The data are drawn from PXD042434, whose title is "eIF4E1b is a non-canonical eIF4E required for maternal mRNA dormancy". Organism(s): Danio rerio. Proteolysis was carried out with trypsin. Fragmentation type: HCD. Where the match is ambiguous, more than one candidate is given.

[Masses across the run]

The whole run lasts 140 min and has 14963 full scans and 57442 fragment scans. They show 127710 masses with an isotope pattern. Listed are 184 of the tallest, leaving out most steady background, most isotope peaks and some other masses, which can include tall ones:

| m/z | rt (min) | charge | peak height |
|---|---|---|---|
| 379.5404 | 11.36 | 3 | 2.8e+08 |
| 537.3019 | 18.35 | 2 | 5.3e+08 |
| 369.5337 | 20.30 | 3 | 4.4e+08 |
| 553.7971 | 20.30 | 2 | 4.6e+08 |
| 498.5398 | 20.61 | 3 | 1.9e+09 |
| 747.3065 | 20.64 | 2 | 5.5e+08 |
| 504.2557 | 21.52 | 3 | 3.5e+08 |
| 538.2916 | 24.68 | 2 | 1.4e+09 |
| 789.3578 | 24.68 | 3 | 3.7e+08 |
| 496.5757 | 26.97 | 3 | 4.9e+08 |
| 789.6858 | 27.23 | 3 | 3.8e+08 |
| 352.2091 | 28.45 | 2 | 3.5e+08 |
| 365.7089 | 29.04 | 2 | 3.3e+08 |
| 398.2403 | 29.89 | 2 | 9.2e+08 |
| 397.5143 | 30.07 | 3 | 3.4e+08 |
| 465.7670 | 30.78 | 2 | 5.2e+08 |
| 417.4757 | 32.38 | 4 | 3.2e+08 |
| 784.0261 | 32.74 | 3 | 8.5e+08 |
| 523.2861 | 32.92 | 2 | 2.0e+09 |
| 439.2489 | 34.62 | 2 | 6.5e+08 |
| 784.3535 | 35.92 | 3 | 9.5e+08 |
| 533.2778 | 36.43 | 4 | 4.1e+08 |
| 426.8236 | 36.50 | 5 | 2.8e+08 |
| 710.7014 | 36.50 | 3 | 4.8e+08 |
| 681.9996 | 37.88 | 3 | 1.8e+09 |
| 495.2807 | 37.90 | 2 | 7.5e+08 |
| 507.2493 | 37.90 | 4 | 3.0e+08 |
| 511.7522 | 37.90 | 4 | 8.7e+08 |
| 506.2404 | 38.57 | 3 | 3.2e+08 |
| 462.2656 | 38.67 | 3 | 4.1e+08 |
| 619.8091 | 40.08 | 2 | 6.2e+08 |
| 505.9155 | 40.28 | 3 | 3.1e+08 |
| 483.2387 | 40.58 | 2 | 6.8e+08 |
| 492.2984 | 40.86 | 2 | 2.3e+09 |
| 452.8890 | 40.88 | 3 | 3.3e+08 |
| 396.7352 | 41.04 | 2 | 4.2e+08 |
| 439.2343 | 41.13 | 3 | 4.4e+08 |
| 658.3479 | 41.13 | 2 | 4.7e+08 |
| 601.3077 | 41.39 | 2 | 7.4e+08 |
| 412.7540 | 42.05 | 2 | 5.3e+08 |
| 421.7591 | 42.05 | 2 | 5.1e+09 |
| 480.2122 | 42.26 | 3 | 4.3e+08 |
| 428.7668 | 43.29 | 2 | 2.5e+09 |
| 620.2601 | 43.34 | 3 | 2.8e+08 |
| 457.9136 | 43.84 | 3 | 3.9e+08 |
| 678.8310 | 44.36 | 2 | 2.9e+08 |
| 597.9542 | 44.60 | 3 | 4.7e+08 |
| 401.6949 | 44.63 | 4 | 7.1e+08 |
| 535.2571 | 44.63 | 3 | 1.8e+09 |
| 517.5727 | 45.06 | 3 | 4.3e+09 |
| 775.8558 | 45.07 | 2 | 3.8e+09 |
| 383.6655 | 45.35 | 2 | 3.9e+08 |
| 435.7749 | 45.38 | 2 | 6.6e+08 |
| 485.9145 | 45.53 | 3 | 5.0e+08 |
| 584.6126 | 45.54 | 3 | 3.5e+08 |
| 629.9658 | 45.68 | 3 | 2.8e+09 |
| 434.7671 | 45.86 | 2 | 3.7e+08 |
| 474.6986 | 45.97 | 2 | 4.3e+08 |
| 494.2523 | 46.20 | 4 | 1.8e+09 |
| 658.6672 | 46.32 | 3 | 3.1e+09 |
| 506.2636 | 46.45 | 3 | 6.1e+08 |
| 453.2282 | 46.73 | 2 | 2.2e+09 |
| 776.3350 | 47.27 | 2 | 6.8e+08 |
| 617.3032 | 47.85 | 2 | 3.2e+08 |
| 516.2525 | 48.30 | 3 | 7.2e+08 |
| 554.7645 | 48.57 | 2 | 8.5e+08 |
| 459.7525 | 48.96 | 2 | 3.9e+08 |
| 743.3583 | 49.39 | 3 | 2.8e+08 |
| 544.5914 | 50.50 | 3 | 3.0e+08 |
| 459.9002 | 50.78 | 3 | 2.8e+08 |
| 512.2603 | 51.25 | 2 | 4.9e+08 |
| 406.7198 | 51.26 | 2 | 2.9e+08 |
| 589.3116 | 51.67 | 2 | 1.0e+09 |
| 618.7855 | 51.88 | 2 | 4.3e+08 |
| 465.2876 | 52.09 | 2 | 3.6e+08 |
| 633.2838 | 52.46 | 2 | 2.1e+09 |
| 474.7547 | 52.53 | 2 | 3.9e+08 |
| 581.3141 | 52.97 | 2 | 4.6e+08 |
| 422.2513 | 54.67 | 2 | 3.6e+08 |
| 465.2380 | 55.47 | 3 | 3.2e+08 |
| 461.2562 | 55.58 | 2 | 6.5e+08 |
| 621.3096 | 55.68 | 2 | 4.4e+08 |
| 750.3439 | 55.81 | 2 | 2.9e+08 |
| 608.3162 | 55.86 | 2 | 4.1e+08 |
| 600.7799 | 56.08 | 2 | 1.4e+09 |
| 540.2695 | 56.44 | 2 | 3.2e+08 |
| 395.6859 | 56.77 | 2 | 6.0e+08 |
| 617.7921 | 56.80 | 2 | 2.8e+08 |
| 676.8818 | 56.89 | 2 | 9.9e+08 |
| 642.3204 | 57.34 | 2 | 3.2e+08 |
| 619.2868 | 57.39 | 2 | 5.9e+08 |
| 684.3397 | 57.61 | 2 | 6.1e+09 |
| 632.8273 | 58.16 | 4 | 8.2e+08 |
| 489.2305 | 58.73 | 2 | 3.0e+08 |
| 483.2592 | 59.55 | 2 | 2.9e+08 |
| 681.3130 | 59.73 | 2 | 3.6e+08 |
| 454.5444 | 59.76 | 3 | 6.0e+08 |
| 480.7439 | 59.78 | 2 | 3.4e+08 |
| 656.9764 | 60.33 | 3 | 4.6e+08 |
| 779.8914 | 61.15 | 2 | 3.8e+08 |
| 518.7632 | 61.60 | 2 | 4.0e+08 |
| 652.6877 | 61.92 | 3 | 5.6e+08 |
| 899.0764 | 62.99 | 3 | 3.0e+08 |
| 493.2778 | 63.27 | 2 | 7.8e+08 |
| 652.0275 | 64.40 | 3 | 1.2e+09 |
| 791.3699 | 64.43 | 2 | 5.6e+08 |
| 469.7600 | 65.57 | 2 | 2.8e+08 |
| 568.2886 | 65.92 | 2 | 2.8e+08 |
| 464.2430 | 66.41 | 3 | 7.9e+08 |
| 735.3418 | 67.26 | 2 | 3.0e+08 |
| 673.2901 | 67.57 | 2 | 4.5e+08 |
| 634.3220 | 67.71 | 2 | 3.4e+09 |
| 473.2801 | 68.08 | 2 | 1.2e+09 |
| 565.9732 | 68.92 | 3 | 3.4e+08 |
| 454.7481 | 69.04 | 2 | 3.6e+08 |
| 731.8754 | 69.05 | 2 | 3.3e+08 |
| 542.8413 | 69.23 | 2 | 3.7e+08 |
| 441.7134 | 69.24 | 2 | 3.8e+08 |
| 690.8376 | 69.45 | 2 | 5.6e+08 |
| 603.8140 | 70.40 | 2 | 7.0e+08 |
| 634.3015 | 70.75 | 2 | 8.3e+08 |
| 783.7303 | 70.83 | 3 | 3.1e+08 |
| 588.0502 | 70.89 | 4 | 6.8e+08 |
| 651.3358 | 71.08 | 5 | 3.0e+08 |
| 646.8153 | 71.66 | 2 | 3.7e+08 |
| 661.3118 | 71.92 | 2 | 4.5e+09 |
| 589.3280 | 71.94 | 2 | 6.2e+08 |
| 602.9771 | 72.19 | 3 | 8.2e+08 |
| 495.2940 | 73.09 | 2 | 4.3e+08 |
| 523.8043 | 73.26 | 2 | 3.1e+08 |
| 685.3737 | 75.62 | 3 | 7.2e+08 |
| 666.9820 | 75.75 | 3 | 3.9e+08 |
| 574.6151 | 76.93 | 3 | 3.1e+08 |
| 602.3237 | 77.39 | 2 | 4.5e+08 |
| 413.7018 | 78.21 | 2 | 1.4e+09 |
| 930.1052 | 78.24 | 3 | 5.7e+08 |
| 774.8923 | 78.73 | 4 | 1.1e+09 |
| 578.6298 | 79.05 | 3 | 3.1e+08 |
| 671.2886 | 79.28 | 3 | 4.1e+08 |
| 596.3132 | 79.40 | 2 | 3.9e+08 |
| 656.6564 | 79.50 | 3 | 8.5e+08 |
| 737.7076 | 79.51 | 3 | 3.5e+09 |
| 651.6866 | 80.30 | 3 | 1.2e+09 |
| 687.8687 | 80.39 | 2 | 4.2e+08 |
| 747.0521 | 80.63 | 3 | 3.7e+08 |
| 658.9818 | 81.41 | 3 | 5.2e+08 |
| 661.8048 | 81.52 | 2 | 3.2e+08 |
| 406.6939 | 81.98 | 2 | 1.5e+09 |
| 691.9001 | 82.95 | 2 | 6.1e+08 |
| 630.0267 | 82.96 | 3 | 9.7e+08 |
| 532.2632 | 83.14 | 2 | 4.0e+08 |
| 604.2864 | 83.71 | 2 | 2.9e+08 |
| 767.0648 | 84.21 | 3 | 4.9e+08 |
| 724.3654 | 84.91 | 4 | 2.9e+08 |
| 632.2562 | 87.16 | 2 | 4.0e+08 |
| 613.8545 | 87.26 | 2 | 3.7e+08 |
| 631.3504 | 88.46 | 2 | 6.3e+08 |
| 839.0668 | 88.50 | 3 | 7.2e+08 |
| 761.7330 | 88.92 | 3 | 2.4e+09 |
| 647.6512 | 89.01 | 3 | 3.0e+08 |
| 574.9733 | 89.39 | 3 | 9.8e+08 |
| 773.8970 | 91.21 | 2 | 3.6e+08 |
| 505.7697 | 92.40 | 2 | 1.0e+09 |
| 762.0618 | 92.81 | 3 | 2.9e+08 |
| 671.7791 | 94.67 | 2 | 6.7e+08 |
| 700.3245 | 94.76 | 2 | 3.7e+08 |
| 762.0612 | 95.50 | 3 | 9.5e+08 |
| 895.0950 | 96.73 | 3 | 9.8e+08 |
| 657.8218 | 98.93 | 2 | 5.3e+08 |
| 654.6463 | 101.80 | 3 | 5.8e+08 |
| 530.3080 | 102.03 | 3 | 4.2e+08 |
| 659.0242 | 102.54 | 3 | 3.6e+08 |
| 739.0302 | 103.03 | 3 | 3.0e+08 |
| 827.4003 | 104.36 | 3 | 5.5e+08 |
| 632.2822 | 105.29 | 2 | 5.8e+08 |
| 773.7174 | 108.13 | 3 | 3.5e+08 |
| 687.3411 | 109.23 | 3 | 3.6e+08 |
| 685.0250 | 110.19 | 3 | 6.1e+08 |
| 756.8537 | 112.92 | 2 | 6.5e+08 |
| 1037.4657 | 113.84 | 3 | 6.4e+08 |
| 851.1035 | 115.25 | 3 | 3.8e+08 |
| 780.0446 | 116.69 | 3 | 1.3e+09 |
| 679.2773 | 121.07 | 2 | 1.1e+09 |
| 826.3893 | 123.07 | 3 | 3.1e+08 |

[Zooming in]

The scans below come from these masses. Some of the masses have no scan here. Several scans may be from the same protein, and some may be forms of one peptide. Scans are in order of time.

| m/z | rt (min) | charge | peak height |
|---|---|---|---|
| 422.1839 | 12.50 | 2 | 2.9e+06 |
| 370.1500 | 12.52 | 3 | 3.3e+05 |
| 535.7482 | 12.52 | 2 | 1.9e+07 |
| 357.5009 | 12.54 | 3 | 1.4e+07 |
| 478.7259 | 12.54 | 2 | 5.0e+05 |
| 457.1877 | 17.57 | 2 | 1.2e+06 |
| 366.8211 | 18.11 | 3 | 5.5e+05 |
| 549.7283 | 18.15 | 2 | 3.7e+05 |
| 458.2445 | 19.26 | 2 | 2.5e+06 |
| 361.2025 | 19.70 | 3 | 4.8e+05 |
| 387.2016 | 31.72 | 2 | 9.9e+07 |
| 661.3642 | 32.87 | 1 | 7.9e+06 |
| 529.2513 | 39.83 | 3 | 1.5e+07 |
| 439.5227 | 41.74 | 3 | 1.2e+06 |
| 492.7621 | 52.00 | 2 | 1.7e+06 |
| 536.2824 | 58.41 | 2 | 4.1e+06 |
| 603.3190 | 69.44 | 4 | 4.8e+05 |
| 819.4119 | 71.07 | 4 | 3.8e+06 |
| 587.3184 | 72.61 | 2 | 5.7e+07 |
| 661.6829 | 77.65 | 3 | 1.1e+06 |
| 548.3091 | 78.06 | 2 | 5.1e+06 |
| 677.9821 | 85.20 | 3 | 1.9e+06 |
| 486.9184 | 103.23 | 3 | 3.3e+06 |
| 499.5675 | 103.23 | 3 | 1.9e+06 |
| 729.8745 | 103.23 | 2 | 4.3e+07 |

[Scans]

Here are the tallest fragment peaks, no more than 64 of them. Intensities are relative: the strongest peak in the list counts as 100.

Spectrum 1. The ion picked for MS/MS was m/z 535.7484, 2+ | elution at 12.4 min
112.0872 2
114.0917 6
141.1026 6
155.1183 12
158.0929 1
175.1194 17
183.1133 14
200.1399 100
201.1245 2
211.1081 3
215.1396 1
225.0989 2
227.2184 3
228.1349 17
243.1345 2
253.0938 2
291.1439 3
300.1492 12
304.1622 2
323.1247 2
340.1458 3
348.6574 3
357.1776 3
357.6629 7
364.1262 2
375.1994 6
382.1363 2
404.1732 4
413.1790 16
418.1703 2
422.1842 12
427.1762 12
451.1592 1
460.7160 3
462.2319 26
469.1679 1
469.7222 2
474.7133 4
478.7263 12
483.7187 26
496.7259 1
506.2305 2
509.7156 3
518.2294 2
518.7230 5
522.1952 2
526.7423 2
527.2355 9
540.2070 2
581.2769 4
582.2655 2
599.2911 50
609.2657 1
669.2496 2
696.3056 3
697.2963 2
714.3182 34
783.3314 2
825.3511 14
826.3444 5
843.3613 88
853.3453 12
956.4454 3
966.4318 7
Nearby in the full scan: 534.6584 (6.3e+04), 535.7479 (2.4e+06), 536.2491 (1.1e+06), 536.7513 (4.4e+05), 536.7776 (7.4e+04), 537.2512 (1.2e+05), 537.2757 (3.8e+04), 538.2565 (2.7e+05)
Peaks accounted for:
175.1194  y1 +R
304.1622  y2 +E
375.1994  y3 +A
462.2319  y4 +S
599.2911  y5 +H
300.1492  y5++
714.3182  y6 +D
357.6629  y6++
843.3613  y7 +E
422.1842  y7++
956.4454  y8 +I
478.7263  y8++
228.1349  b2 +NI
357.1776  b3 +E
609.2657  b5 +DH
158.0929  y1-NH3
581.2769  y5-H2O
582.2655  y5-NH3
291.1439  y5-H2O++
697.2963  y6-NH3
825.3511  y7-H2O
413.1790  y7-H2O++
469.7222  y8-H2O++
211.1081  b2-NH3
200.1399  a2
526.7423  precursor-H2O++
527.2355  precursor-NH3++
215.1396  internal IE-CO
225.0989  internal HS
243.1345  internal IE
253.0938  internal DH
364.1262  internal EDH-H2O
382.1363  internal EDH
469.1679  internal EDHS
112.0872  immonium R-NH3
Leading candidate: NIEDHSAER (high, 99%)

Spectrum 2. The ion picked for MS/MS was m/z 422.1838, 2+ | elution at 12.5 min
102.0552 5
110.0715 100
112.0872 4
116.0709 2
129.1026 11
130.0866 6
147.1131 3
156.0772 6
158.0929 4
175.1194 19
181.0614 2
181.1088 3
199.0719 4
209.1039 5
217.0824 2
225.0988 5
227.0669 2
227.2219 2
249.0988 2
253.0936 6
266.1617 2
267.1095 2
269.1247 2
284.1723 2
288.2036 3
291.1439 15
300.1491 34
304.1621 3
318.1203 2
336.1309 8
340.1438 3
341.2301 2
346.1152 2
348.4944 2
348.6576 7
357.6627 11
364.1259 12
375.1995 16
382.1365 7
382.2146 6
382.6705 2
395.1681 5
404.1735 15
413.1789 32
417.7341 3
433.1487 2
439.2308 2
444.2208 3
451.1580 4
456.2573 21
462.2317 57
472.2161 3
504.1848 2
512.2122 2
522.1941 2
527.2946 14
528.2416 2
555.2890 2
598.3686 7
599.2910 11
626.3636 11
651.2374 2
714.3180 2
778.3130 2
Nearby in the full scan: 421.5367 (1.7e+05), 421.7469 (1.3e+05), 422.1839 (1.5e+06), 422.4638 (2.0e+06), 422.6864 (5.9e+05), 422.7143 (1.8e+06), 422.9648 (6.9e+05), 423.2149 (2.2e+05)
Compared with scan 1, this peptide measures about 227.13 Da lighter. The two peak together, so the shorter may have broken off the longer in the ion source. Shared peaks include that scan's y1, y2, y3, y4, y5, y5++, y6 and y6++. Shifted by that mass: scan 1's b5 to 382.1365 (b3 here).
Peaks accounted for:
175.1194  y1 +R
304.1621  y2 +E
375.1995  y3 +A
462.2317  y4 +S
599.2910  y5 +H
300.1491  y5++
714.3180  y6 +D
357.6627  y6++
382.1365  b3 +EDH
158.0929  y1-NH3
444.2208  y4-H2O
291.1439  y5-H2O++
348.6576  y6-H2O++
227.0669  b2-H2O
364.1259  b3-H2O
451.1580  b4-H2O
522.1941  b5-H2O
651.2374  b6-H2O
102.0552  a1
217.0824  a2
413.1789  precursor-H2O++
225.0988  internal HS
253.0936  internal DH
110.0715  immonium H
112.0872  immonium R-NH3
Leading candidate: EDHSAER (high, 99%)

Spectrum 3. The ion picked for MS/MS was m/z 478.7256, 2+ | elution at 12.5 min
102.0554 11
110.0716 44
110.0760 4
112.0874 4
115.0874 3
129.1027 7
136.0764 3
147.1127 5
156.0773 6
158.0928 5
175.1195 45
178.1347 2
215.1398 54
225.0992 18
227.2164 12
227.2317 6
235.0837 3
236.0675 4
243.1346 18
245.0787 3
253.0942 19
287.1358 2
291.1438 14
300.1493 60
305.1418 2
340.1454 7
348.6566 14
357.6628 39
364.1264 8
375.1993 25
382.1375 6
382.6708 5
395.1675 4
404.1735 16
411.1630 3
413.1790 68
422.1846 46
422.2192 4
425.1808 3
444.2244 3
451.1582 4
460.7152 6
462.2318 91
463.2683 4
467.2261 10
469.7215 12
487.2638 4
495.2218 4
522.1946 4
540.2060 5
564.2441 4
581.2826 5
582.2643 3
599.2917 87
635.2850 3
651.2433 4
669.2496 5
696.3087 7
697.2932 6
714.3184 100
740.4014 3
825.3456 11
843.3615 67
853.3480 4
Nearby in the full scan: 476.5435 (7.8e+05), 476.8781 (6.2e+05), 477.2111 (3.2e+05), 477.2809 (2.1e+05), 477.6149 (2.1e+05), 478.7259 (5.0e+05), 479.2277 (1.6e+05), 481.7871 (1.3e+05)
Relative to scan 2, this peptide measures about 113.08 Da heavier. The peaks in common include scan 2's y1, y3, y4, y5, y5++, y6 and y6++. Shifted by that mass: scan 2's b3 to 495.2218 (b4 here).
Peaks accounted for:
175.1195  y1 +R
375.1993  y3 +AE
462.2318  y4 +S
599.2917  y5 +H
300.1493  y5++
714.3184  y6 +D
357.6628  y6++
843.3615  y7 +E
422.1846  y7++
243.1346  b2 +IE
495.2218  b4 +DH
158.0928  y1-NH3
287.1358  y2-NH3
444.2244  y4-H2O
581.2826  y5-H2O
582.2643  y5-NH3
291.1438  y5-H2O++
696.3087  y6-H2O
697.2932  y6-NH3
348.6566  y6-H2O++
825.3456  y7-H2O
413.1790  y7-H2O++
564.2441  b5-H2O
635.2850  b6-H2O
215.1398  a2
467.2261  a4
469.7215  precursor-H2O++
225.0992  internal HS
245.0787  internal ED
253.0942  internal DH
364.1264  internal EDH-H2O
382.1375  internal EDH
411.1630  internal DHSA
425.1808  internal HSAE
102.0554  immonium E
110.0716  immonium H
112.0874  immonium R-NH3
Leading candidate: IEDHSAER (high, 99%)

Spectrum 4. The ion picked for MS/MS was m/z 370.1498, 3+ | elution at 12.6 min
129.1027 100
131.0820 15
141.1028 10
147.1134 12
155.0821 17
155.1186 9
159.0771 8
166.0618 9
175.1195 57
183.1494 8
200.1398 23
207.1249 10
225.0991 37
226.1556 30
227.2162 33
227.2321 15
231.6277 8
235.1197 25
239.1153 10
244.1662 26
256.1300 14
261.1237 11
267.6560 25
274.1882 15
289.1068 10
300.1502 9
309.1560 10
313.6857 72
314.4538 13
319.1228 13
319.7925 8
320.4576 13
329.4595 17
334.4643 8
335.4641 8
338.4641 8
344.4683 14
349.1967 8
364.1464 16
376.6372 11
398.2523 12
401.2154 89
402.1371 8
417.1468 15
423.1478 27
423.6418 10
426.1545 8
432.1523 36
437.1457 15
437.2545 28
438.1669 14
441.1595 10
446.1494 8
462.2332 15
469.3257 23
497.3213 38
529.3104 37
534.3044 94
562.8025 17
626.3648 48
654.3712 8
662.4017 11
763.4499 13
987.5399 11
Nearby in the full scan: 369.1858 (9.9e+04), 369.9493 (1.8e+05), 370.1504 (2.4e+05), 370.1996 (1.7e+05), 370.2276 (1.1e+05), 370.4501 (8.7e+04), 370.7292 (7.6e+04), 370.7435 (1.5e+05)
Peaks accounted for:
175.1195  y1 +R
462.2332  y4 +SAE
300.1502  y5++ +H
376.6372  y6++ +D(+37.95)
441.1595  y7++ +E
432.1523  y7-H2O++
200.1398  a2
364.1464  precursor-H2O+++
Leading candidate: NIEDHSAER, carrying a calcium ion in place of two protons (+37.947 Da) at an undetermined site (low, 40%)

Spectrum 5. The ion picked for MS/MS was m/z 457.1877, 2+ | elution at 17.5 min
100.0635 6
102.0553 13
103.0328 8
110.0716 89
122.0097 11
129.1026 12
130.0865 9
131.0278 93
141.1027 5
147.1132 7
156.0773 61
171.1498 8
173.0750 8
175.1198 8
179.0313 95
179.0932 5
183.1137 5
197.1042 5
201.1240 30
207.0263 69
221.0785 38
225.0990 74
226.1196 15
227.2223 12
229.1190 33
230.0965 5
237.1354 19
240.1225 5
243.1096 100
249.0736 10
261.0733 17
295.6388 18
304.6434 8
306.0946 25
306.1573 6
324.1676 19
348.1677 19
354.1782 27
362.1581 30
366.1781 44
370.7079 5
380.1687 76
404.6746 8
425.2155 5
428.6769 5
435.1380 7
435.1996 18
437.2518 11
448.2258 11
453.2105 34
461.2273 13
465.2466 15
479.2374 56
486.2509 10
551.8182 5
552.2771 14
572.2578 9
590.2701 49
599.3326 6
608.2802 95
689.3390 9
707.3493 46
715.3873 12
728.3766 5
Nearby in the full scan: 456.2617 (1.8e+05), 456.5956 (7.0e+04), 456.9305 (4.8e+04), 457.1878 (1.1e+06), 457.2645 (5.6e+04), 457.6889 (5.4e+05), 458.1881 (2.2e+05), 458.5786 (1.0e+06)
Peaks accounted for:
156.0773  y1 +H
243.1096  y2 +S
380.1687  y3 +H
479.2374  y4 +V
240.1225  y4++
608.2802  y5 +E
304.6434  y5++
707.3493  y6 +V
354.1782  y6++
428.6769  y7++ +C[+45.9877]
207.0263  b2 +GC[+45.9877]
306.0946  b3 +V
435.1380  b4 +E
225.0990  y2-H2O
362.1581  y3-H2O
461.2273  y4-H2O
590.2701  y5-H2O
295.6388  y5-H2O++
689.3390  y6-H2O
179.0313  a2
201.1240  internal VE-CO
221.0785  internal C[+45.9877]V-CO
229.1190  internal VE
237.1354  internal VH
249.0736  internal C[+45.9877]V
306.1573  internal VHS-H2O
324.1676  internal VHS
348.1677  internal EVH-H2O
366.1781  internal EVH
453.2105  internal EVHS
465.2466  internal VEVH
102.0553  immonium E
110.0716  immonium H
Leading candidate: GC[+45.9877]VEVHSH (fairly high, 90%)

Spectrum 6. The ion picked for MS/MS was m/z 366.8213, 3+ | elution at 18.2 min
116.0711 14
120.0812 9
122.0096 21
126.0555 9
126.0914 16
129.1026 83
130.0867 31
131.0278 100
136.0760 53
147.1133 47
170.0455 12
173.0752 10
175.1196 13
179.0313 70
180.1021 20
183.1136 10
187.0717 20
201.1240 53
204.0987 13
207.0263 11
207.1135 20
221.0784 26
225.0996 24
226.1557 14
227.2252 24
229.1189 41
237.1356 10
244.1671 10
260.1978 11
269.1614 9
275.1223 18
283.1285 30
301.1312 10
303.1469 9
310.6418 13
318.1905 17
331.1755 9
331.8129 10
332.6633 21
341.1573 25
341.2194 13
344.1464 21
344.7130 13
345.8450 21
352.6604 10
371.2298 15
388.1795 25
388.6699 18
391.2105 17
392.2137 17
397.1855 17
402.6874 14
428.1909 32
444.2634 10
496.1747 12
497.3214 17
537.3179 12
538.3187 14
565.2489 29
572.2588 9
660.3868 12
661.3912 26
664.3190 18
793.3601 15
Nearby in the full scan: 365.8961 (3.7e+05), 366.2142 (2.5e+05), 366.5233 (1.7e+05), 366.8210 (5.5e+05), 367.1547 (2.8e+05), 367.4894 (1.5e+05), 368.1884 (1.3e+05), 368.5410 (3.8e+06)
Relative to scan 5, the neutral mass is about 185.08 Da heavier. Recurring here: that scan's b2. Moved by the same mass, divided by the ion's charge: that scan's y1 to 341.1573 (y3 here), y2 to 428.1909 (y4 here), y3 to 565.2489 (y5 here), y4 to 664.3190 (y6 here), y4++ to 332.6633 (y6++ here).
Peaks accounted for:
204.0987  y2 +NA
341.1573  y3 +H
428.1909  y4 +S
565.2489  y5 +H
283.1285  y5++
664.3190  y6 +V
332.6633  y6++
793.3601  y7 +E
397.1855  y7++
207.0263  b2 +GC[+45.9877]
187.0717  y2-NH3
388.1795  y7-H2O++
388.6699  y7-NH3++
179.0313  a2
Leading candidate: GC[+45.9877]VEVHSHNA (fairly high, 90%)

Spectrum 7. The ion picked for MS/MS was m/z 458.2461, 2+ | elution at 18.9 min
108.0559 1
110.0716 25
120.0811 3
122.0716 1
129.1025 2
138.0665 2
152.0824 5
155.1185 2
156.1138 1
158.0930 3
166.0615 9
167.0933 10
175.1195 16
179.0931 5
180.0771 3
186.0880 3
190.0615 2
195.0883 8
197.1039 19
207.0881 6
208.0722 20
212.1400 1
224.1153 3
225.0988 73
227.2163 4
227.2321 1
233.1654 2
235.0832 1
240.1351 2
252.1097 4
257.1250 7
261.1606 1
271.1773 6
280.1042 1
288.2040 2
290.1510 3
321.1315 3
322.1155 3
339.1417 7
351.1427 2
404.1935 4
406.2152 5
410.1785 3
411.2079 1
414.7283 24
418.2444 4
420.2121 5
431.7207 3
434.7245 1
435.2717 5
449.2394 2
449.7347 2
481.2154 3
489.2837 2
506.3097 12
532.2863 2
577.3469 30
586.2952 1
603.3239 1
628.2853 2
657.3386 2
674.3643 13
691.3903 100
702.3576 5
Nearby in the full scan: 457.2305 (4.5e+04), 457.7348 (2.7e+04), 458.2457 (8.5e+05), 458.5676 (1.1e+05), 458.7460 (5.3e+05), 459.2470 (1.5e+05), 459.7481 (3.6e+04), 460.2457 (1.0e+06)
Peaks accounted for:
175.1195  y1 +R
288.2040  y2 +I
435.2717  y3 +F
506.3097  y4 +A
577.3469  y5 +A
691.3903  y6 +N
414.7283  y7++ +H
225.0988  b2 +SH
339.1417  b3 +N
410.1785  b4 +A
481.2154  b5 +A
628.2853  b6 +F
158.0930  y1-NH3
271.1773  y2-NH3
418.2444  y3-NH3
489.2837  y4-NH3
674.3643  y6-NH3
406.2152  y7-NH3++
207.0881  b2-H2O
321.1315  b3-H2O
322.1155  b3-NH3
197.1039  a2
449.2394  precursor-H2O++
449.7347  precursor-NH3++
186.0880  internal NA
224.1153  internal HN-CO
233.1654  internal FI-CO
252.1097  internal HN
257.1250  internal NAA
261.1606  internal FI
290.1510  internal AAF
404.1935  internal NAAF
110.0716  immonium H
120.0811  immonium F
Leading candidate: SHNAAFIR (high, 99%)

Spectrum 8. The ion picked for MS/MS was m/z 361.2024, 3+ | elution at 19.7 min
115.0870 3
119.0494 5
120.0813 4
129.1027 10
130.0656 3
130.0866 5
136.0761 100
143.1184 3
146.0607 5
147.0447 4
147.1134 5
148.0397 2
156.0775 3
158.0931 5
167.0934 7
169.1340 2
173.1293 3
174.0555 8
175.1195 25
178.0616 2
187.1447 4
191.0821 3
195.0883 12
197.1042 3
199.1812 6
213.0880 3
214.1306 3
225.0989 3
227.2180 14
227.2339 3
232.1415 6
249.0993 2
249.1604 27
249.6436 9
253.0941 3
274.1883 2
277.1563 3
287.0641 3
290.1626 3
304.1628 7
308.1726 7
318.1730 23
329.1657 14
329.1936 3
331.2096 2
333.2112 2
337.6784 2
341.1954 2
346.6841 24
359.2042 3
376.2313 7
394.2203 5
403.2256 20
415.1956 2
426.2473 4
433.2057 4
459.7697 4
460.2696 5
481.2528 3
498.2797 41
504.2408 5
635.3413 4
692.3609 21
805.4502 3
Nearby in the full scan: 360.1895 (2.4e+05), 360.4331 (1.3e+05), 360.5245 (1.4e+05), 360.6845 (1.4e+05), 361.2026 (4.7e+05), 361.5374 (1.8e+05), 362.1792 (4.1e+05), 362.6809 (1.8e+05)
Peaks accounted for:
175.1195  y1 +R
274.1883  y2 +V
498.2797  y4 +HS
249.6436  y4++
635.3413  y5 +H
318.1730  y5++
692.3609  y6 +G
346.6841  y6++
805.4502  y7 +I
403.2256  y7++
459.7697  y8++ +I
277.1563  b2 +YI
158.0931  y1-NH3
481.2528  y4-NH3
337.6784  y6-H2O++
394.2203  y7-H2O++
249.1604  a2
167.0934  internal GH-CO
195.0883  internal GH
197.1042  internal HS-CO
225.0989  internal HS
308.1726  internal IGH
136.0761  immonium Y
460.2696  y8++ M+1
Leading candidate: YIIGHHSVR (high, 99%)

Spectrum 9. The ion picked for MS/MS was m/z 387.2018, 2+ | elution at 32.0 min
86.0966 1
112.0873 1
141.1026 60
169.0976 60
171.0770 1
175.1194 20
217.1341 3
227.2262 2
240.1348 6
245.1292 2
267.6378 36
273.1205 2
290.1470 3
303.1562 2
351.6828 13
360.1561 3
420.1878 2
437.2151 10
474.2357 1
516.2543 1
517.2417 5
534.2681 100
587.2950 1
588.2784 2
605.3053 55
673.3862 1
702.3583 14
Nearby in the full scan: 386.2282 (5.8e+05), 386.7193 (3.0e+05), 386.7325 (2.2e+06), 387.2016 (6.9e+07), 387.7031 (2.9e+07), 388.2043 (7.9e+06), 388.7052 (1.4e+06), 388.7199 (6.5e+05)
Peaks accounted for:
175.1194  y1 +R
290.1470  y2 +D
437.2151  y3 +F
534.2681  y4 +P
267.6378  y4++
605.3053  y5 +A
303.1562  y5++
702.3583  y6 +P
351.6828  y6++
169.0976  b2 +AP
240.1348  b3 +A
273.1205  y2-NH3
420.1878  y3-NH3
516.2543  y4-H2O
517.2417  y4-NH3
587.2950  y5-H2O
588.2784  y5-NH3
141.1026  a2
217.1341  internal PF-CO
245.1292  internal PF
360.1561  internal PFD
112.0873  immonium R-NH3
Leading candidate: APAPFDR (high, 99%)

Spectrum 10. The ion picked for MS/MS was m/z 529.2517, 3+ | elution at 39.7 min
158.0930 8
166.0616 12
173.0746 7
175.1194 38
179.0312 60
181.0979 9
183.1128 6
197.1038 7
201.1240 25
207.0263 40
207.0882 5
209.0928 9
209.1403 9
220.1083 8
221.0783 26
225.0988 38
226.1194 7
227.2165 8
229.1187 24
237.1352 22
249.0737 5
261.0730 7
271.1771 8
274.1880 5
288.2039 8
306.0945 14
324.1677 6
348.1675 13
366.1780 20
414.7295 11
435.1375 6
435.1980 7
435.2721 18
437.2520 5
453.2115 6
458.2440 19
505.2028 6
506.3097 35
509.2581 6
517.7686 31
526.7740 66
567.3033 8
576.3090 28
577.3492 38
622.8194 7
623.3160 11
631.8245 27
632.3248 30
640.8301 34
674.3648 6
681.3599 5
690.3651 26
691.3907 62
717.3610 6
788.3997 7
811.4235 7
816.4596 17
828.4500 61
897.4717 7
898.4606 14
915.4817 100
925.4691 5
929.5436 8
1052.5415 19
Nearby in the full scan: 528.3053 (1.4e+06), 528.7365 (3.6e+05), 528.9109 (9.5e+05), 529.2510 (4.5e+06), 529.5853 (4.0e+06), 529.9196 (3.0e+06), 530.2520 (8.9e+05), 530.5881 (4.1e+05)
Against scan 6, this peptide measures about 487.29 Da heavier. Shared peaks include that scan's b2. Moved by the same mass, divided by the ion's charge: scan 6's y2 to 691.3907 (y6 here), y3 to 828.4500 (y7 here), y4 to 915.4817 (y8 here), y5 to 1052.5415 (y9 here), y5++ to 526.7740 (y9++ here).
Peaks accounted for:
175.1194  y1 +R
288.2039  y2 +I
435.2721  y3 +F
506.3097  y4 +A
577.3492  y5 +A
691.3907  y6 +N
828.4500  y7 +H
414.7295  y7++
915.4817  y8 +S
458.2440  y8++
1052.5415  y9 +H
526.7740  y9++
576.3090  y10++ +V
640.8301  y11++ +E
690.3651  y12++ +V
207.0263  b2 +GC[+45.9877]
306.0945  b3 +V
435.1375  b4 +E
505.2028  b9++
158.0930  y1-NH3
271.1771  y2-NH3
674.3648  y6-NH3
811.4235  y7-NH3
897.4717  y8-H2O
898.4606  y8-NH3
517.7686  y9-H2O++
567.3033  y10-H2O++
631.8245  y11-H2O++
681.3599  y12-H2O++
179.0312  a2
197.1038  internal HS-CO
201.1240  internal VE-CO
207.0882  internal HS-H2O
209.1403  internal VH-CO
221.0783  internal C[+45.9877]V-CO
225.0988  internal HS
229.1187  internal VE
237.1352  internal VH
249.0737  internal C[+45.9877]V
324.1677  internal VHS
348.1675  internal EVH-H2O
366.1780  internal EVH
453.2115  internal EVHS
632.3248  y11-H2O++ M+1
Leading candidate: GC[+45.9877]VEVHSHNAAFIR (fairly high, 90%)

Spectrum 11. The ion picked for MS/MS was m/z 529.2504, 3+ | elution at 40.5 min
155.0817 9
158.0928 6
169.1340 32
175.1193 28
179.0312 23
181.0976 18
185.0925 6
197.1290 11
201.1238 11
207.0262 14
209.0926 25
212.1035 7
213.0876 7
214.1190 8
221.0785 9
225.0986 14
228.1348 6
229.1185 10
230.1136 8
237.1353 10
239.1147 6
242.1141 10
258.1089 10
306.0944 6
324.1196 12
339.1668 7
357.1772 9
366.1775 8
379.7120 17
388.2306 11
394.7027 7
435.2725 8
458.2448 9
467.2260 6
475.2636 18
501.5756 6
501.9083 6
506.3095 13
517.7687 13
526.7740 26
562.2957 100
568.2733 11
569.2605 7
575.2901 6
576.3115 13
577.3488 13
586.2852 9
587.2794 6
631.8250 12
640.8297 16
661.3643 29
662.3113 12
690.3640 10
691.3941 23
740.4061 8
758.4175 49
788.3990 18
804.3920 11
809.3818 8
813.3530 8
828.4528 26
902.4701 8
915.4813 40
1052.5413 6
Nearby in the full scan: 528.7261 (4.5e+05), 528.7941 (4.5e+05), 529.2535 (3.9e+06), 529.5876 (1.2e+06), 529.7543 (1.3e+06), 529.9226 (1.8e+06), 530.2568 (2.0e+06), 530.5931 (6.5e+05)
The same precursor as scan 10. The peaks in common include scan 10's y7, y8, y8++, y9, y9++, y10++, y11++ and y12++.
Peaks accounted for:
175.1193  y1 +R
435.2725  y3 +FI
506.3095  y4 +A
577.3488  y5 +A
691.3941  y6 +N
828.4528  y7 +H
915.4813  y8 +S
458.2448  y8++
1052.5413  y9 +H
526.7740  y9++
576.3115  y10++ +V
640.8297  y11++ +E
690.3640  y12++ +V
207.0262  b2 +GC[+45.9877]
306.0944  b3 +V
158.0928  y1-NH3
517.7687  y9-H2O++
631.8250  y11-H2O++
179.0312  a2
366.1775  internal EVH
Leading candidate: GC[+45.9877]VEVHSHNAAFIR (fairly high, 90%)
Further peaks fit a co-eluting peptide: QEVQTPGSPVSSGGVR, 3+, precursor 528.94. Ions: b2 258.1089, b3 357.1772, y4 388.2306, y5 475.2636, y6 562.2957, b5 586.2852, y7 661.3643, y8 758.4175, y10 902.4701

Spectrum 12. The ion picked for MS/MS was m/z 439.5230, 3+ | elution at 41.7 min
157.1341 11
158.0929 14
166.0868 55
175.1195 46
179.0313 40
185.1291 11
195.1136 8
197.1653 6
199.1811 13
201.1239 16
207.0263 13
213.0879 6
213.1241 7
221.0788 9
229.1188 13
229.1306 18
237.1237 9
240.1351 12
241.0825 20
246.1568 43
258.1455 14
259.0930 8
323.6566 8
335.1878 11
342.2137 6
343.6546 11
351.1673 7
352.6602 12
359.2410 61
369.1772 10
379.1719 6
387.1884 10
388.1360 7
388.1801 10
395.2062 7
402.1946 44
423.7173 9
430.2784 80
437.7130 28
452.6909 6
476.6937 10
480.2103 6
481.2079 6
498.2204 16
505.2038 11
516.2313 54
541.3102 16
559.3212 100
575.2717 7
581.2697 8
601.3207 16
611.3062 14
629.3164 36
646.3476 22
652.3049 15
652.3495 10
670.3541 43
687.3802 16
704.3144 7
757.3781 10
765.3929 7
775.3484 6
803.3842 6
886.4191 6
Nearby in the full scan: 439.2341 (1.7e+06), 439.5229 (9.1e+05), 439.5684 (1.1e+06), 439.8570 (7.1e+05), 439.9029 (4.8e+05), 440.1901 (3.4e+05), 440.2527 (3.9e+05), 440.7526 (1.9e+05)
Against scan 11, this peptide measures about 269.18 Da lighter. Shared peaks include that scan's b2. Moved by the same mass: scan 11's y3 to 166.0868 (y1 here), y4 to 237.1237 (y2 here).
Peaks accounted for:
166.0868  y1 +F
237.1237  y2 +A
207.0263  b2 +GC[+45.9877]
505.2038  b9++
179.0313  a2
Leading candidate: GC[+45.9877]VEVHSHNAAF (low, 55%)

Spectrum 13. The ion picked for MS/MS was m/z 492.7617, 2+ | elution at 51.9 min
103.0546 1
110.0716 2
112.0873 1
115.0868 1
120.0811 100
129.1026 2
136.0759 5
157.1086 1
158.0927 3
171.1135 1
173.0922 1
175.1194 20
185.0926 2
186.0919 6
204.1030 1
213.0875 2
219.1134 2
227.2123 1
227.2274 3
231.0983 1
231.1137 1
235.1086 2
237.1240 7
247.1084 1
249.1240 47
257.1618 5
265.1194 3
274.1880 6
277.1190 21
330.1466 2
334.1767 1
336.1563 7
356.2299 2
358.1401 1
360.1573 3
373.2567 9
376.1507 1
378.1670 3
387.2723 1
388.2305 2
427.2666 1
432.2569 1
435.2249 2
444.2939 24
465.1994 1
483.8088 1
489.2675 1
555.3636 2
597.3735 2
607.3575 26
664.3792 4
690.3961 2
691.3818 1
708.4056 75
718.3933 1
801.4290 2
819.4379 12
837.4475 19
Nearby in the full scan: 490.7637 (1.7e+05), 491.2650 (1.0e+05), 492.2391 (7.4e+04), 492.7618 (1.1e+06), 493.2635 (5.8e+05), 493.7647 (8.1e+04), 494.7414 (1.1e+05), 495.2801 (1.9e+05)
Peaks accounted for:
175.1194  y1 +R
274.1880  y2 +V
373.2567  y3 +V
444.2939  y4 +A
607.3575  y5 +Y
708.4056  y6 +T
837.4475  y7 +E
277.1190  b2 +FE
378.1670  b3 +T
157.1086  y1-H2O
158.0927  y1-NH3
257.1618  y2-NH3
356.2299  y3-NH3
427.2666  y4-NH3
690.3961  y6-H2O
691.3818  y6-NH3
819.4379  y7-H2O
360.1573  b3-H2O
249.1240  a2
171.1135  internal AV
213.0875  internal ET-H2O
231.0983  internal ET
235.1086  internal YA
237.1240  internal TY-CO
247.1084  internal TY-H2O
265.1194  internal TY
334.1767  internal YAV
336.1563  internal TYA
435.2249  internal TYAV
465.1994  internal ETYA
112.0873  immonium R-NH3
120.0811  immonium F
136.0759  immonium Y
Leading candidate: FETYAVVR (high, 99%)

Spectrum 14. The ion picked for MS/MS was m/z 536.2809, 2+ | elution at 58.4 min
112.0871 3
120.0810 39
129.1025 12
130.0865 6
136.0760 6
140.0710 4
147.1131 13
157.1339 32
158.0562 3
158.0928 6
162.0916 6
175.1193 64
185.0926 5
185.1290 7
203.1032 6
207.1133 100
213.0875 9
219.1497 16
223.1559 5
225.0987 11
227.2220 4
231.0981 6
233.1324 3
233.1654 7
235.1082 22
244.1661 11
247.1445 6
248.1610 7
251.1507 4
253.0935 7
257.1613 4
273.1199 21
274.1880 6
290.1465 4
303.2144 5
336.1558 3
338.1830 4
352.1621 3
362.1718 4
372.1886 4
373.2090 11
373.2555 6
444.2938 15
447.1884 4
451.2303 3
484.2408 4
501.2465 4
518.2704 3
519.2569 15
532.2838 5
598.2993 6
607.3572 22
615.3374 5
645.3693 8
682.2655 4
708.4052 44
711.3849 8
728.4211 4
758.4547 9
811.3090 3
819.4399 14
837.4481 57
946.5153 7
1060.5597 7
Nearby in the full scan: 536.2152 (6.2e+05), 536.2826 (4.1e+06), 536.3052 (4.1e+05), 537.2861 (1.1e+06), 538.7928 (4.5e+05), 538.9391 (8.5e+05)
Compared with scan 13, this peptide measures about 87.04 Da heavier. Recurring here: scan 13's y1, y2, y3, y4, y5, y6 and y7.
Peaks accounted for:
175.1193  y1 +R
274.1880  y2 +V
373.2555  y3 +V
444.2938  y4 +A
607.3572  y5 +Y
708.4052  y6 +T
837.4481  y7 +E
235.1082  b2 +SF
158.0928  y1-NH3
257.1613  y2-NH3
819.4399  y7-H2O
447.1884  b4-H2O
207.1133  a2
336.1558  a3
203.1032  internal ET-CO
213.0875  internal ET-H2O
231.0981  internal ET
112.0871  immonium R-NH3
120.0810  immonium F
136.0760  immonium Y
Leading candidate: SFETYAVVR (high, 99%)

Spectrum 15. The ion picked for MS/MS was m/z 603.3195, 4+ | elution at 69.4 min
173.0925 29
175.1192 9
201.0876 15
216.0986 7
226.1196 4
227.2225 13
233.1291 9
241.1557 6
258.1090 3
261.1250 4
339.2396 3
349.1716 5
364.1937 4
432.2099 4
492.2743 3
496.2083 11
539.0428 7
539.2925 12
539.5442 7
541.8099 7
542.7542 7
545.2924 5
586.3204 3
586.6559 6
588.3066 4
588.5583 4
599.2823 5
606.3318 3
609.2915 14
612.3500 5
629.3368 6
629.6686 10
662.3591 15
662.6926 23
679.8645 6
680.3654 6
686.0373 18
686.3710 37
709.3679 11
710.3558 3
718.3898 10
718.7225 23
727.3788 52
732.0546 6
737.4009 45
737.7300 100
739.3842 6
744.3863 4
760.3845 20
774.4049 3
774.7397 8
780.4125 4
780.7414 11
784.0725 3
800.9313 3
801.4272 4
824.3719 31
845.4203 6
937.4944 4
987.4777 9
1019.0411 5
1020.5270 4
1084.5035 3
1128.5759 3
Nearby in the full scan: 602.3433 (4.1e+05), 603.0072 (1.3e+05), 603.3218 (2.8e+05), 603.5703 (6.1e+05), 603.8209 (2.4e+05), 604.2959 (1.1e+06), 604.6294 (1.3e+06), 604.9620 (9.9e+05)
Peaks accounted for:
175.1192  y1 +R
492.2743  y9++
541.8099  y10++ +V
606.3318  y11++ +E
679.8645  y12++ +F
744.3863  y13++ +E
800.9313  y14++ +L
586.3204  y15+++ +R
629.3368  y16+++ +E
662.3591  y17+++ +V
686.0373  y18+++ +A
718.3898  y19+++ +P
539.0428  y19++++
737.4009  y20+++ +G
780.4125  y21+++ +E
201.0876  b2 +AE
258.1090  b3 +G
739.3842  y7-NH3
173.0925  a2
226.1196  internal GPA
539.2925  y19++++ M+1
539.5442  y19++++ M+2
586.6559  y15+++ M+1
629.6686  y16+++ M+1
662.6926  y17+++ M+1
680.3654  y12++ M+1
686.3710  y18+++ M+1
718.7225  y19+++ M+1
737.7300  y20+++ M+1
780.7414  y21+++ M+1
801.4272  y14++ M+1
Leading candidate: AEGPAVERLEFEVQVGPRAAER (high, 99%)
Further peaks fit a co-eluting peptide: KPLSWDPYSQIM(+15.99)SDK, 3+, precursor 604.29. Ions: b3 339.2396, y3 349.1716, y4 496.2083, y5 609.2915, b5 612.3500, b6 727.3788, y9 1084.5035

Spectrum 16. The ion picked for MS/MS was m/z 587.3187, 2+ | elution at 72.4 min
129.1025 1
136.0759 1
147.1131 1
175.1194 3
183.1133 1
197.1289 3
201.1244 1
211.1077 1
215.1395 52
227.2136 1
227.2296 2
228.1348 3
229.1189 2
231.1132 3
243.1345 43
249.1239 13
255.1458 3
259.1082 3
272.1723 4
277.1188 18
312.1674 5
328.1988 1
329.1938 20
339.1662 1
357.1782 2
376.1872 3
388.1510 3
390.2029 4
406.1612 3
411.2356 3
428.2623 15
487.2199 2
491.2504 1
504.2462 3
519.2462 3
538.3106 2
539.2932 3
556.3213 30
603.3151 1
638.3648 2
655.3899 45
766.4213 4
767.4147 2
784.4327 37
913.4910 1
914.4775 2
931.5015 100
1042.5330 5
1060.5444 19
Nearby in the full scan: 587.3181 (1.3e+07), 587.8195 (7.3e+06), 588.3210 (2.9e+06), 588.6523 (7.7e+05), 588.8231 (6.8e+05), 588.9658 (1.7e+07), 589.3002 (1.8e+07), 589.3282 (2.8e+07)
Peaks accounted for:
175.1194  y1 +R
272.1723  y2 +P
329.1938  y3 +G
428.2623  y4 +V
556.3213  y5 +Q
655.3899  y6 +V
328.1988  y6++
784.4327  y7 +E
931.5015  y8 +F
1060.5444  y9 +E
243.1345  b2 +LE
390.2029  b3 +F
519.2462  b4 +E
255.1458  y2-NH3
312.1674  y3-NH3
411.2356  y4-NH3
539.2932  y5-NH3
638.3648  y6-NH3
766.4213  y7-H2O
913.4910  y8-H2O
914.4775  y8-NH3
1042.5330  y9-H2O
215.1395  a2
491.2504  a4
201.1244  internal EV-CO
211.1077  internal EV-H2O
228.1348  internal VQ
229.1189  internal EV
249.1239  internal EF-CO
259.1082  internal EF-H2O
277.1188  internal EF
339.1662  internal EVQ-H2O
357.1782  internal EVQ
376.1872  internal FEV
388.1510  internal EFE-H2O
406.1612  internal EFE
504.2462  internal FEVQ
Leading candidate: LEFEVQVGPR (high, 99%)

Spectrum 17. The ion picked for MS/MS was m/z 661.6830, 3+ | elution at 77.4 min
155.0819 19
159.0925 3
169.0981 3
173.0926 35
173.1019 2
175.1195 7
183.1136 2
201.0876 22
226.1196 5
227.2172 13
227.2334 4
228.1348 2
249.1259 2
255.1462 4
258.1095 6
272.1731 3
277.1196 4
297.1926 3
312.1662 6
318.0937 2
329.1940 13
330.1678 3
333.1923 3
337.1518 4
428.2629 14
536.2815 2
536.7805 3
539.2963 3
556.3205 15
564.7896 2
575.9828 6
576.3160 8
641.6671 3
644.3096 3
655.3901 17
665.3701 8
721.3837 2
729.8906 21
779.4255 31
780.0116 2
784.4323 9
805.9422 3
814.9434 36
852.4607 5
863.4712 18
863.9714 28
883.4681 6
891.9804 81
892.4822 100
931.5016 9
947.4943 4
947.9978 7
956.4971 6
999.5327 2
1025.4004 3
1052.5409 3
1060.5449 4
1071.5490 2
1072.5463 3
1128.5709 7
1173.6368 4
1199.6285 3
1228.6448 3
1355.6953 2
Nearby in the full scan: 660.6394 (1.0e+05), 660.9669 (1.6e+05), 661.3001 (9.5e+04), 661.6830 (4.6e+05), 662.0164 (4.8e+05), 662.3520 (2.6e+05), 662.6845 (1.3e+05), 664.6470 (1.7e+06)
Relative to scan 15, the neutral mass is about 427.22 Da lighter. Recurring here: scan 15's b2, b3 and y1. Moved by the same mass, divided by the ion's charge: that scan's y19+++ to 575.9828 (y15+++ here).
Peaks accounted for:
175.1195  y1 +R
272.1731  y2 +P
329.1940  y3 +G
428.2629  y4 +V
556.3205  y5 +Q
655.3901  y6 +V
784.4323  y7 +E
931.5016  y8 +F
1060.5449  y9 +E
1173.6368  y10 +L
665.3701  y11++ +R
729.8906  y12++ +E
779.4255  y13++ +V
814.9434  y14++ +A
863.4712  y15++ +P
575.9828  y15+++
891.9804  y16++ +G
956.4971  y17++ +E
201.0876  b2 +AE
258.1095  b3 +G
1052.5409  b10
255.1462  y2-NH3
312.1662  y3-NH3
539.2963  y5-NH3
721.3837  y12-NH3++
805.9422  y14-H2O++
883.4681  y16-NH3++
947.4943  y17-H2O++
947.9978  y17-NH3++
337.1518  b4-H2O
173.0926  a2
155.0819  internal GP
169.0981  internal PA
226.1196  internal GPA
228.1348  internal VQ
249.1259  internal EF-CO
277.1196  internal EF
576.3160  y15+++ M+1
863.9714  y15++ M+1
892.4822  y16++ M+1
Leading candidate: AEGPAVERLEFEVQVGPR (high, 99%)

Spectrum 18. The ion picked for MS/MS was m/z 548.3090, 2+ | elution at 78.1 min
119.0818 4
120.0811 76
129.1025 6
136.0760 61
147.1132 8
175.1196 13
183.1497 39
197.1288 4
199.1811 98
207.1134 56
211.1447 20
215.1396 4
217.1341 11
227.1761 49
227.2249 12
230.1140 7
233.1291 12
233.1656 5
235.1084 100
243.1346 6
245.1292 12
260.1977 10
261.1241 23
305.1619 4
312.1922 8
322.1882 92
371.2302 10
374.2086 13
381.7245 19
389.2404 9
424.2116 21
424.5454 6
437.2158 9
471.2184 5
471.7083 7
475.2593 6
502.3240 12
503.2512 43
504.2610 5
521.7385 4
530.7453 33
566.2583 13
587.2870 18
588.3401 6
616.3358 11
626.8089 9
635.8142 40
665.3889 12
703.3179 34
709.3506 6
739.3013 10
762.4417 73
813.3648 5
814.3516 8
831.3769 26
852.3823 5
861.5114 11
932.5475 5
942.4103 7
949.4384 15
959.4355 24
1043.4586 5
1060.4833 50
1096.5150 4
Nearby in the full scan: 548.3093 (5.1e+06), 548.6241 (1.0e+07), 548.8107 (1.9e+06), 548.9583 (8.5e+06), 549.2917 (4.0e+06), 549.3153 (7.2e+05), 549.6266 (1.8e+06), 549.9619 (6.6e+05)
Peaks accounted for:
147.1132  y1 +K
260.1977  y2 +I
389.2404  y3 +E
502.3240  y4 +I
665.3889  y5 +Y
762.4417  y6 +P
381.7245  y6++
861.5114  y7 +V
932.5475  y8 +A
235.1084  b2 +YA
129.1025  y1-H2O
371.2302  y3-H2O
207.1134  a2
374.2086  internal PYI
503.2512  internal PYIE
616.3358  internal PYIEI
136.0760  immonium Y
Leading candidate: YAVPYIEIK (high, 99%)

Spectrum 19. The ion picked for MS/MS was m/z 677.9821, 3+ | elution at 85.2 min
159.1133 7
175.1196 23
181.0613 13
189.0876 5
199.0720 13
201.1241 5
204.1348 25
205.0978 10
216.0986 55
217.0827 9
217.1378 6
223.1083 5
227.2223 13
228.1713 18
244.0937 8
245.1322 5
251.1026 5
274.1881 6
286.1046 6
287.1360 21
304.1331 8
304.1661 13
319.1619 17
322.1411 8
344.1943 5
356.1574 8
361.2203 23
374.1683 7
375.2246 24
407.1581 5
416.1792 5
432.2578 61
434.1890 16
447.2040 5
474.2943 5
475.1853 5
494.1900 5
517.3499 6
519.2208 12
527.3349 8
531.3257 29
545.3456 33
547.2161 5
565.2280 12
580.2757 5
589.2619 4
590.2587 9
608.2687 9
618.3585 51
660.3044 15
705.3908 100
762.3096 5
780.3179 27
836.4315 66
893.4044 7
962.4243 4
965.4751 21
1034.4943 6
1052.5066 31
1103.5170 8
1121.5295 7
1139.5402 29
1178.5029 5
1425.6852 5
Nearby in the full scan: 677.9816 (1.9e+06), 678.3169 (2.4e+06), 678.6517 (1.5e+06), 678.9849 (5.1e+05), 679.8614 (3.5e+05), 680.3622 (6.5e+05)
Peaks accounted for:
175.1196  y1 +R
274.1881  y2 +V
361.2203  y3 +S
432.2578  y4 +A
531.3257  y5 +V
618.3585  y6 +S
705.3908  y7 +S
836.4315  y8 +M
965.4751  y9 +E
1052.5066  y10 +S
1139.5402  y11 +S
216.0986  b2 +SQ
287.1360  b3 +A
374.1683  b4 +S
608.2687  b6 +YA
780.3179  b8 +GD
893.4044  b9 +L
344.1943  y3-NH3
1034.4943  y10-H2O
1121.5295  y11-H2O
199.0720  b2-NH3
356.1574  b4-H2O
519.2208  b5-H2O
590.2587  b6-H2O
762.3096  b8-H2O
962.4243  b10-H2O
1178.5029  b12-H2O
580.2757  a6
189.0876  internal SE-CO
201.1241  internal LS
217.0827  internal SE
223.1083  internal SY-CO
244.0937  internal AGD
251.1026  internal SY
322.1411  internal ASY
407.1581  internal YAGD
Leading candidate: SQASYAGDLSSEMSSVASVR (high, 99%)

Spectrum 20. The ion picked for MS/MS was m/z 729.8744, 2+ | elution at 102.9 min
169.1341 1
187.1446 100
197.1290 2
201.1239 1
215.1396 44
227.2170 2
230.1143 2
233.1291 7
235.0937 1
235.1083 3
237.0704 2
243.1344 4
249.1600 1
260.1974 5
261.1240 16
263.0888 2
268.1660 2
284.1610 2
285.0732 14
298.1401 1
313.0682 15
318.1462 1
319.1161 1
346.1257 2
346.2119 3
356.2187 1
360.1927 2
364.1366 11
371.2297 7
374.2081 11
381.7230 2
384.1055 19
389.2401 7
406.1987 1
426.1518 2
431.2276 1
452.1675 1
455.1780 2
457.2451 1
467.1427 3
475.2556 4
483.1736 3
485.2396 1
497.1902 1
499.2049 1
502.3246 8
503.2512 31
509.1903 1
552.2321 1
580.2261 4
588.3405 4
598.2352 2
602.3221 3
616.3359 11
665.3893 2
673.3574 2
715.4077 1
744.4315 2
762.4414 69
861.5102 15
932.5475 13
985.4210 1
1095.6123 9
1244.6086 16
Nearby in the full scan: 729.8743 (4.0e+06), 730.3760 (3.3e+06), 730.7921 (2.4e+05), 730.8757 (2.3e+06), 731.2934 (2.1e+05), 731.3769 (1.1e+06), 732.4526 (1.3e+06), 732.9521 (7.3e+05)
Compared with scan 18, this peptide measures about 363.13 Da heavier. Shared peaks include scan 18's y2, y3, y4, y5, y6, y6++, y7 and y8. Moved by the same mass: that scan's b2 to 598.2352 (b5 here).
Peaks accounted for:
260.1974  y2 +IK
389.2401  y3 +E
502.3246  y4 +I
665.3893  y5 +Y
762.4414  y6 +P
381.7230  y6++
861.5102  y7 +V
932.5475  y8 +A
1095.6123  y9 +Y
1244.6086  y10 +C[+45.9877]
215.1396  b2 +TL
364.1366  b3 +C[+45.9877]
598.2352  b5 +YA
371.2297  y3-H2O
744.4315  y6-H2O
197.1290  b2-H2O
346.1257  b3-H2O
509.1903  b4-H2O
580.2261  b5-H2O
187.1446  a2
233.1291  internal PY-CO
235.0937  internal LC[+45.9877]-CO
235.1083  internal YA
243.1344  internal IE
261.1240  internal PY
263.0888  internal LC[+45.9877]
268.1660  internal AVP
285.0732  internal C[+45.9877]Y-CO
313.0682  internal C[+45.9877]Y
356.2187  internal IEI
360.1927  internal VPY
374.2081  internal PYI
384.1055  internal C[+45.9877]YA
406.1987  internal YIE
426.1518  internal LC[+45.9877]Y
431.2276  internal YAVP
483.1736  internal C[+45.9877]YAV
497.1902  internal LC[+45.9877]YA
503.2512  internal PYIE
616.3359  internal PYIEI
Leading candidate: TLC[+45.9877]YAVPYIEIK (fairly high, 90%)

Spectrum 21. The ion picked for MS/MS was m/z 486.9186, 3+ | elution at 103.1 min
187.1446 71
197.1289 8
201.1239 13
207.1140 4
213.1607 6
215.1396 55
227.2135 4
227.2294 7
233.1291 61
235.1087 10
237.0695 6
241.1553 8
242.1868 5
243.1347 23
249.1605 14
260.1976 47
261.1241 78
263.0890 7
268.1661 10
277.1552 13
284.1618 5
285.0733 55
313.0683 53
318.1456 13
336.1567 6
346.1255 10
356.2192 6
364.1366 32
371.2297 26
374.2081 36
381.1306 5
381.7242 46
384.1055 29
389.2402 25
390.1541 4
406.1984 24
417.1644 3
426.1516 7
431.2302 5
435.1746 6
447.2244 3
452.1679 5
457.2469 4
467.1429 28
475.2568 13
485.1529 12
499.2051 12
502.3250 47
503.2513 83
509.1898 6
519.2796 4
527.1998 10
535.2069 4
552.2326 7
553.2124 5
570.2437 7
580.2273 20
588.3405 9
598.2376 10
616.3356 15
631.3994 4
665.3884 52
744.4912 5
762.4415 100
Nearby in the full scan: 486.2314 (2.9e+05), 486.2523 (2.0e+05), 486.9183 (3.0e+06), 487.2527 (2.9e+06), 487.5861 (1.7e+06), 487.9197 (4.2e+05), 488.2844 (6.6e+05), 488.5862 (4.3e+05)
The same neutral mass as scan 20, at another charge and at about the same time. Recurring here: that scan's b3, b5, y2, y3, y4, y5, y6 and y6++.
Peaks accounted for:
260.1976  y2 +IK
389.2402  y3 +E
502.3250  y4 +I
665.3884  y5 +Y
762.4415  y6 +P
381.7242  y6++
215.1396  b2 +TL
364.1366  b3 +C[+45.9877]
527.1998  b4 +Y
598.2376  b5 +A
242.1868  y2-H2O
371.2297  y3-H2O
197.1289  b2-H2O
346.1255  b3-H2O
509.1898  b4-H2O
580.2273  b5-H2O
187.1446  a2
499.2051  a4
570.2437  a5
207.1140  internal YA-CO
233.1291  internal PY-CO
235.1087  internal YA
243.1347  internal IE
249.1605  internal YI-CO
261.1241  internal PY
263.0890  internal LC[+45.9877]
268.1661  internal AVP
277.1552  internal YI
285.0733  internal C[+45.9877]Y-CO
313.0683  internal C[+45.9877]Y
356.2192  internal IEI
374.2081  internal PYI
384.1055  internal C[+45.9877]YA
406.1984  internal YIE
426.1516  internal LC[+45.9877]Y
431.2302  internal YAVP
503.2513  internal PYIE
519.2796  internal YIEI
616.3356  internal PYIEI
Leading candidate: TLC[+45.9877]YAVPYIEIK (fairly high, 90%)

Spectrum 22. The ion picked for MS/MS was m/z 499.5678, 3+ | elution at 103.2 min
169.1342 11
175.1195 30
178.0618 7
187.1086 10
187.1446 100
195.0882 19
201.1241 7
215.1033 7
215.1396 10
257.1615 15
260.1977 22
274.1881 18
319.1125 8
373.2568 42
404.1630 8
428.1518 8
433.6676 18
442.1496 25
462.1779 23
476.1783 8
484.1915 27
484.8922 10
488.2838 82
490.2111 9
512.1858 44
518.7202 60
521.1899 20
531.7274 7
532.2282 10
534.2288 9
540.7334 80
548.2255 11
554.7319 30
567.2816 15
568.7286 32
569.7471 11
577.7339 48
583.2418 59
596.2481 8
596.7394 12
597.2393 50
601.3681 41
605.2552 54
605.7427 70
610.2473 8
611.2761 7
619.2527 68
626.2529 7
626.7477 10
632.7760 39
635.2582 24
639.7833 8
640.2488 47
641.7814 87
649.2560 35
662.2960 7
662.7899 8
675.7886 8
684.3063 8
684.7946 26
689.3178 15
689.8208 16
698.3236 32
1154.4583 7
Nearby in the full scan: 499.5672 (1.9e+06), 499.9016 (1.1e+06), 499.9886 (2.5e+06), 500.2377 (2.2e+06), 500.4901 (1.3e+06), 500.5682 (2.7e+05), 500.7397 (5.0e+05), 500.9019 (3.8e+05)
Peaks accounted for: none made
Leading candidate: unidentified

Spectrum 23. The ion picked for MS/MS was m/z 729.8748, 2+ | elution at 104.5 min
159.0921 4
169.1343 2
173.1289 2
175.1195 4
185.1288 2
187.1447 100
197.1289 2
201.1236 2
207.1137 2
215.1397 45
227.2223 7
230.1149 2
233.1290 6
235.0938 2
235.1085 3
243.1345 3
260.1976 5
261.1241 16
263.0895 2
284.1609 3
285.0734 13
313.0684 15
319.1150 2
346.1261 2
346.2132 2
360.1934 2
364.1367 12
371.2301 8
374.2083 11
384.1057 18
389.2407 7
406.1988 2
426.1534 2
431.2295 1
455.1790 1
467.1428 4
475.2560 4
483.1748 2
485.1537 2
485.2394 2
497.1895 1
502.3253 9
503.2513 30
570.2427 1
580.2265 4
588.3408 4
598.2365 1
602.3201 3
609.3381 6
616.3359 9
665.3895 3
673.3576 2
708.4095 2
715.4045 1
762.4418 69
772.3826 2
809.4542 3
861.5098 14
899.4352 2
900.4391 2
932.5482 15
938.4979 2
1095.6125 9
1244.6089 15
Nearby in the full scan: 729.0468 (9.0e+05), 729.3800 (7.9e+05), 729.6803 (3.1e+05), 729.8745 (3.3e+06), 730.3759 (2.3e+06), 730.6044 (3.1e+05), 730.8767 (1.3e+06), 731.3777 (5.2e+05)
The same precursor as scan 20, but 2 min later. Shared peaks include scan 20's y3, y4, y5, y6, y7, y8, y9 and y10.
Peaks accounted for:
260.1976  y2 +IK
389.2407  y3 +E
502.3253  y4 +I
665.3895  y5 +Y
762.4418  y6 +P
861.5098  y7 +V
932.5482  y8 +A
1095.6125  y9 +Y
1244.6089  y10 +C[+45.9877]
215.1397  b2 +TL
364.1367  b3 +C[+45.9877]
598.2365  b5 +YA
371.2301  y3-H2O
197.1289  b2-H2O
346.1261  b3-H2O
580.2265  b5-H2O
187.1447  a2
570.2427  a5
207.1137  internal YA-CO
233.1290  internal PY-CO
235.0938  internal LC[+45.9877]-CO
235.1085  internal YA
243.1345  internal IE
261.1241  internal PY
263.0895  internal LC[+45.9877]
285.0734  internal C[+45.9877]Y-CO
313.0684  internal C[+45.9877]Y
360.1934  internal VPY
374.2083  internal PYI
384.1057  internal C[+45.9877]YA
406.1988  internal YIE
426.1534  internal LC[+45.9877]Y
431.2295  internal YAVP
483.1748  internal C[+45.9877]YAV
497.1895  internal LC[+45.9877]YA
503.2513  internal PYIE
616.3359  internal PYIEI
Leading candidate: TLC[+45.9877]YAVPYIEIK (fairly high, 90%)

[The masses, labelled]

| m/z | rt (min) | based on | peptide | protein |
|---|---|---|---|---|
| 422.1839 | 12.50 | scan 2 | EDHSAER | vtg1 |
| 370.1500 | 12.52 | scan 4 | NIEDHSAER with a calcium ion in place of two protons (+37.947 Da) (unlocalised) (only a guess) | vtg1, if the peptide is right |
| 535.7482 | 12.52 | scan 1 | NIEDHSAER | vtg1 |
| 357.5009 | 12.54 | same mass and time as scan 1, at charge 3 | NIEDHSAER | vtg1 |
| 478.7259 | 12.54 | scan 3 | IEDHSAER | vtg1 |
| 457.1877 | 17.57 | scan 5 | GC[+45.9877]VEVHSH | vtg1 |
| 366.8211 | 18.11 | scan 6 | GC[+45.9877]VEVHSHNA | vtg1 |
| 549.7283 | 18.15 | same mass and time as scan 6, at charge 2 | GC[+45.9877]VEVHSHNA | vtg1 |
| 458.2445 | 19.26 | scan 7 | SHNAAFIR | vtg1 |
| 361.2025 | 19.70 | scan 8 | YIIGHHSVR | vtg1 |
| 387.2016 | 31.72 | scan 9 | APAPFDR | vtg1 |
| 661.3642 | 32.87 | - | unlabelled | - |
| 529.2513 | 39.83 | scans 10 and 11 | GC[+45.9877]VEVHSHNAAFIR | vtg1 |
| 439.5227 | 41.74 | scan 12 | GC[+45.9877]VEVHSHNAAF (uncertain) | vtg1, if the peptide is right |
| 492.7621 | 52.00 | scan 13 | FETYAVVR | vtg1 |
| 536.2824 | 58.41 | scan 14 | SFETYAVVR | vtg1 |
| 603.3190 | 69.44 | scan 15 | AEGPAVERLEFEVQVGPRAAER | vtg1 |
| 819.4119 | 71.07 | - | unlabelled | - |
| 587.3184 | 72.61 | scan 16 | LEFEVQVGPR | vtg1 |
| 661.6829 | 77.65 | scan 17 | AEGPAVERLEFEVQVGPR | vtg1 |
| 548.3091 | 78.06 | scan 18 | YAVPYIEIK | vtg1 |
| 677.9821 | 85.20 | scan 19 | SQASYAGDLSSEMSSVASVR | vtg1 |
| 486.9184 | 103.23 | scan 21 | TLC[+45.9877]YAVPYIEIK | vtg1 |
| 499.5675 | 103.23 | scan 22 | unlabelled | - |
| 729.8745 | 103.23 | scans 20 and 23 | TLC[+45.9877]YAVPYIEIK | vtg1 |

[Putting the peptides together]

- Scans 1, 2, 3, 5, 6, 7, 8, 9, 10, 11, 13, 14, 15, 16, 17, 18, 19, 20, 21 and 23: 17 peptides of Vitellogenin 1 (vtg1, Q1LWN2). These scans cover residues 912-929, 942-994, 1000-1008 and 1014-1035 of its 1362 residues. Scans 4 and 12 may belong here too.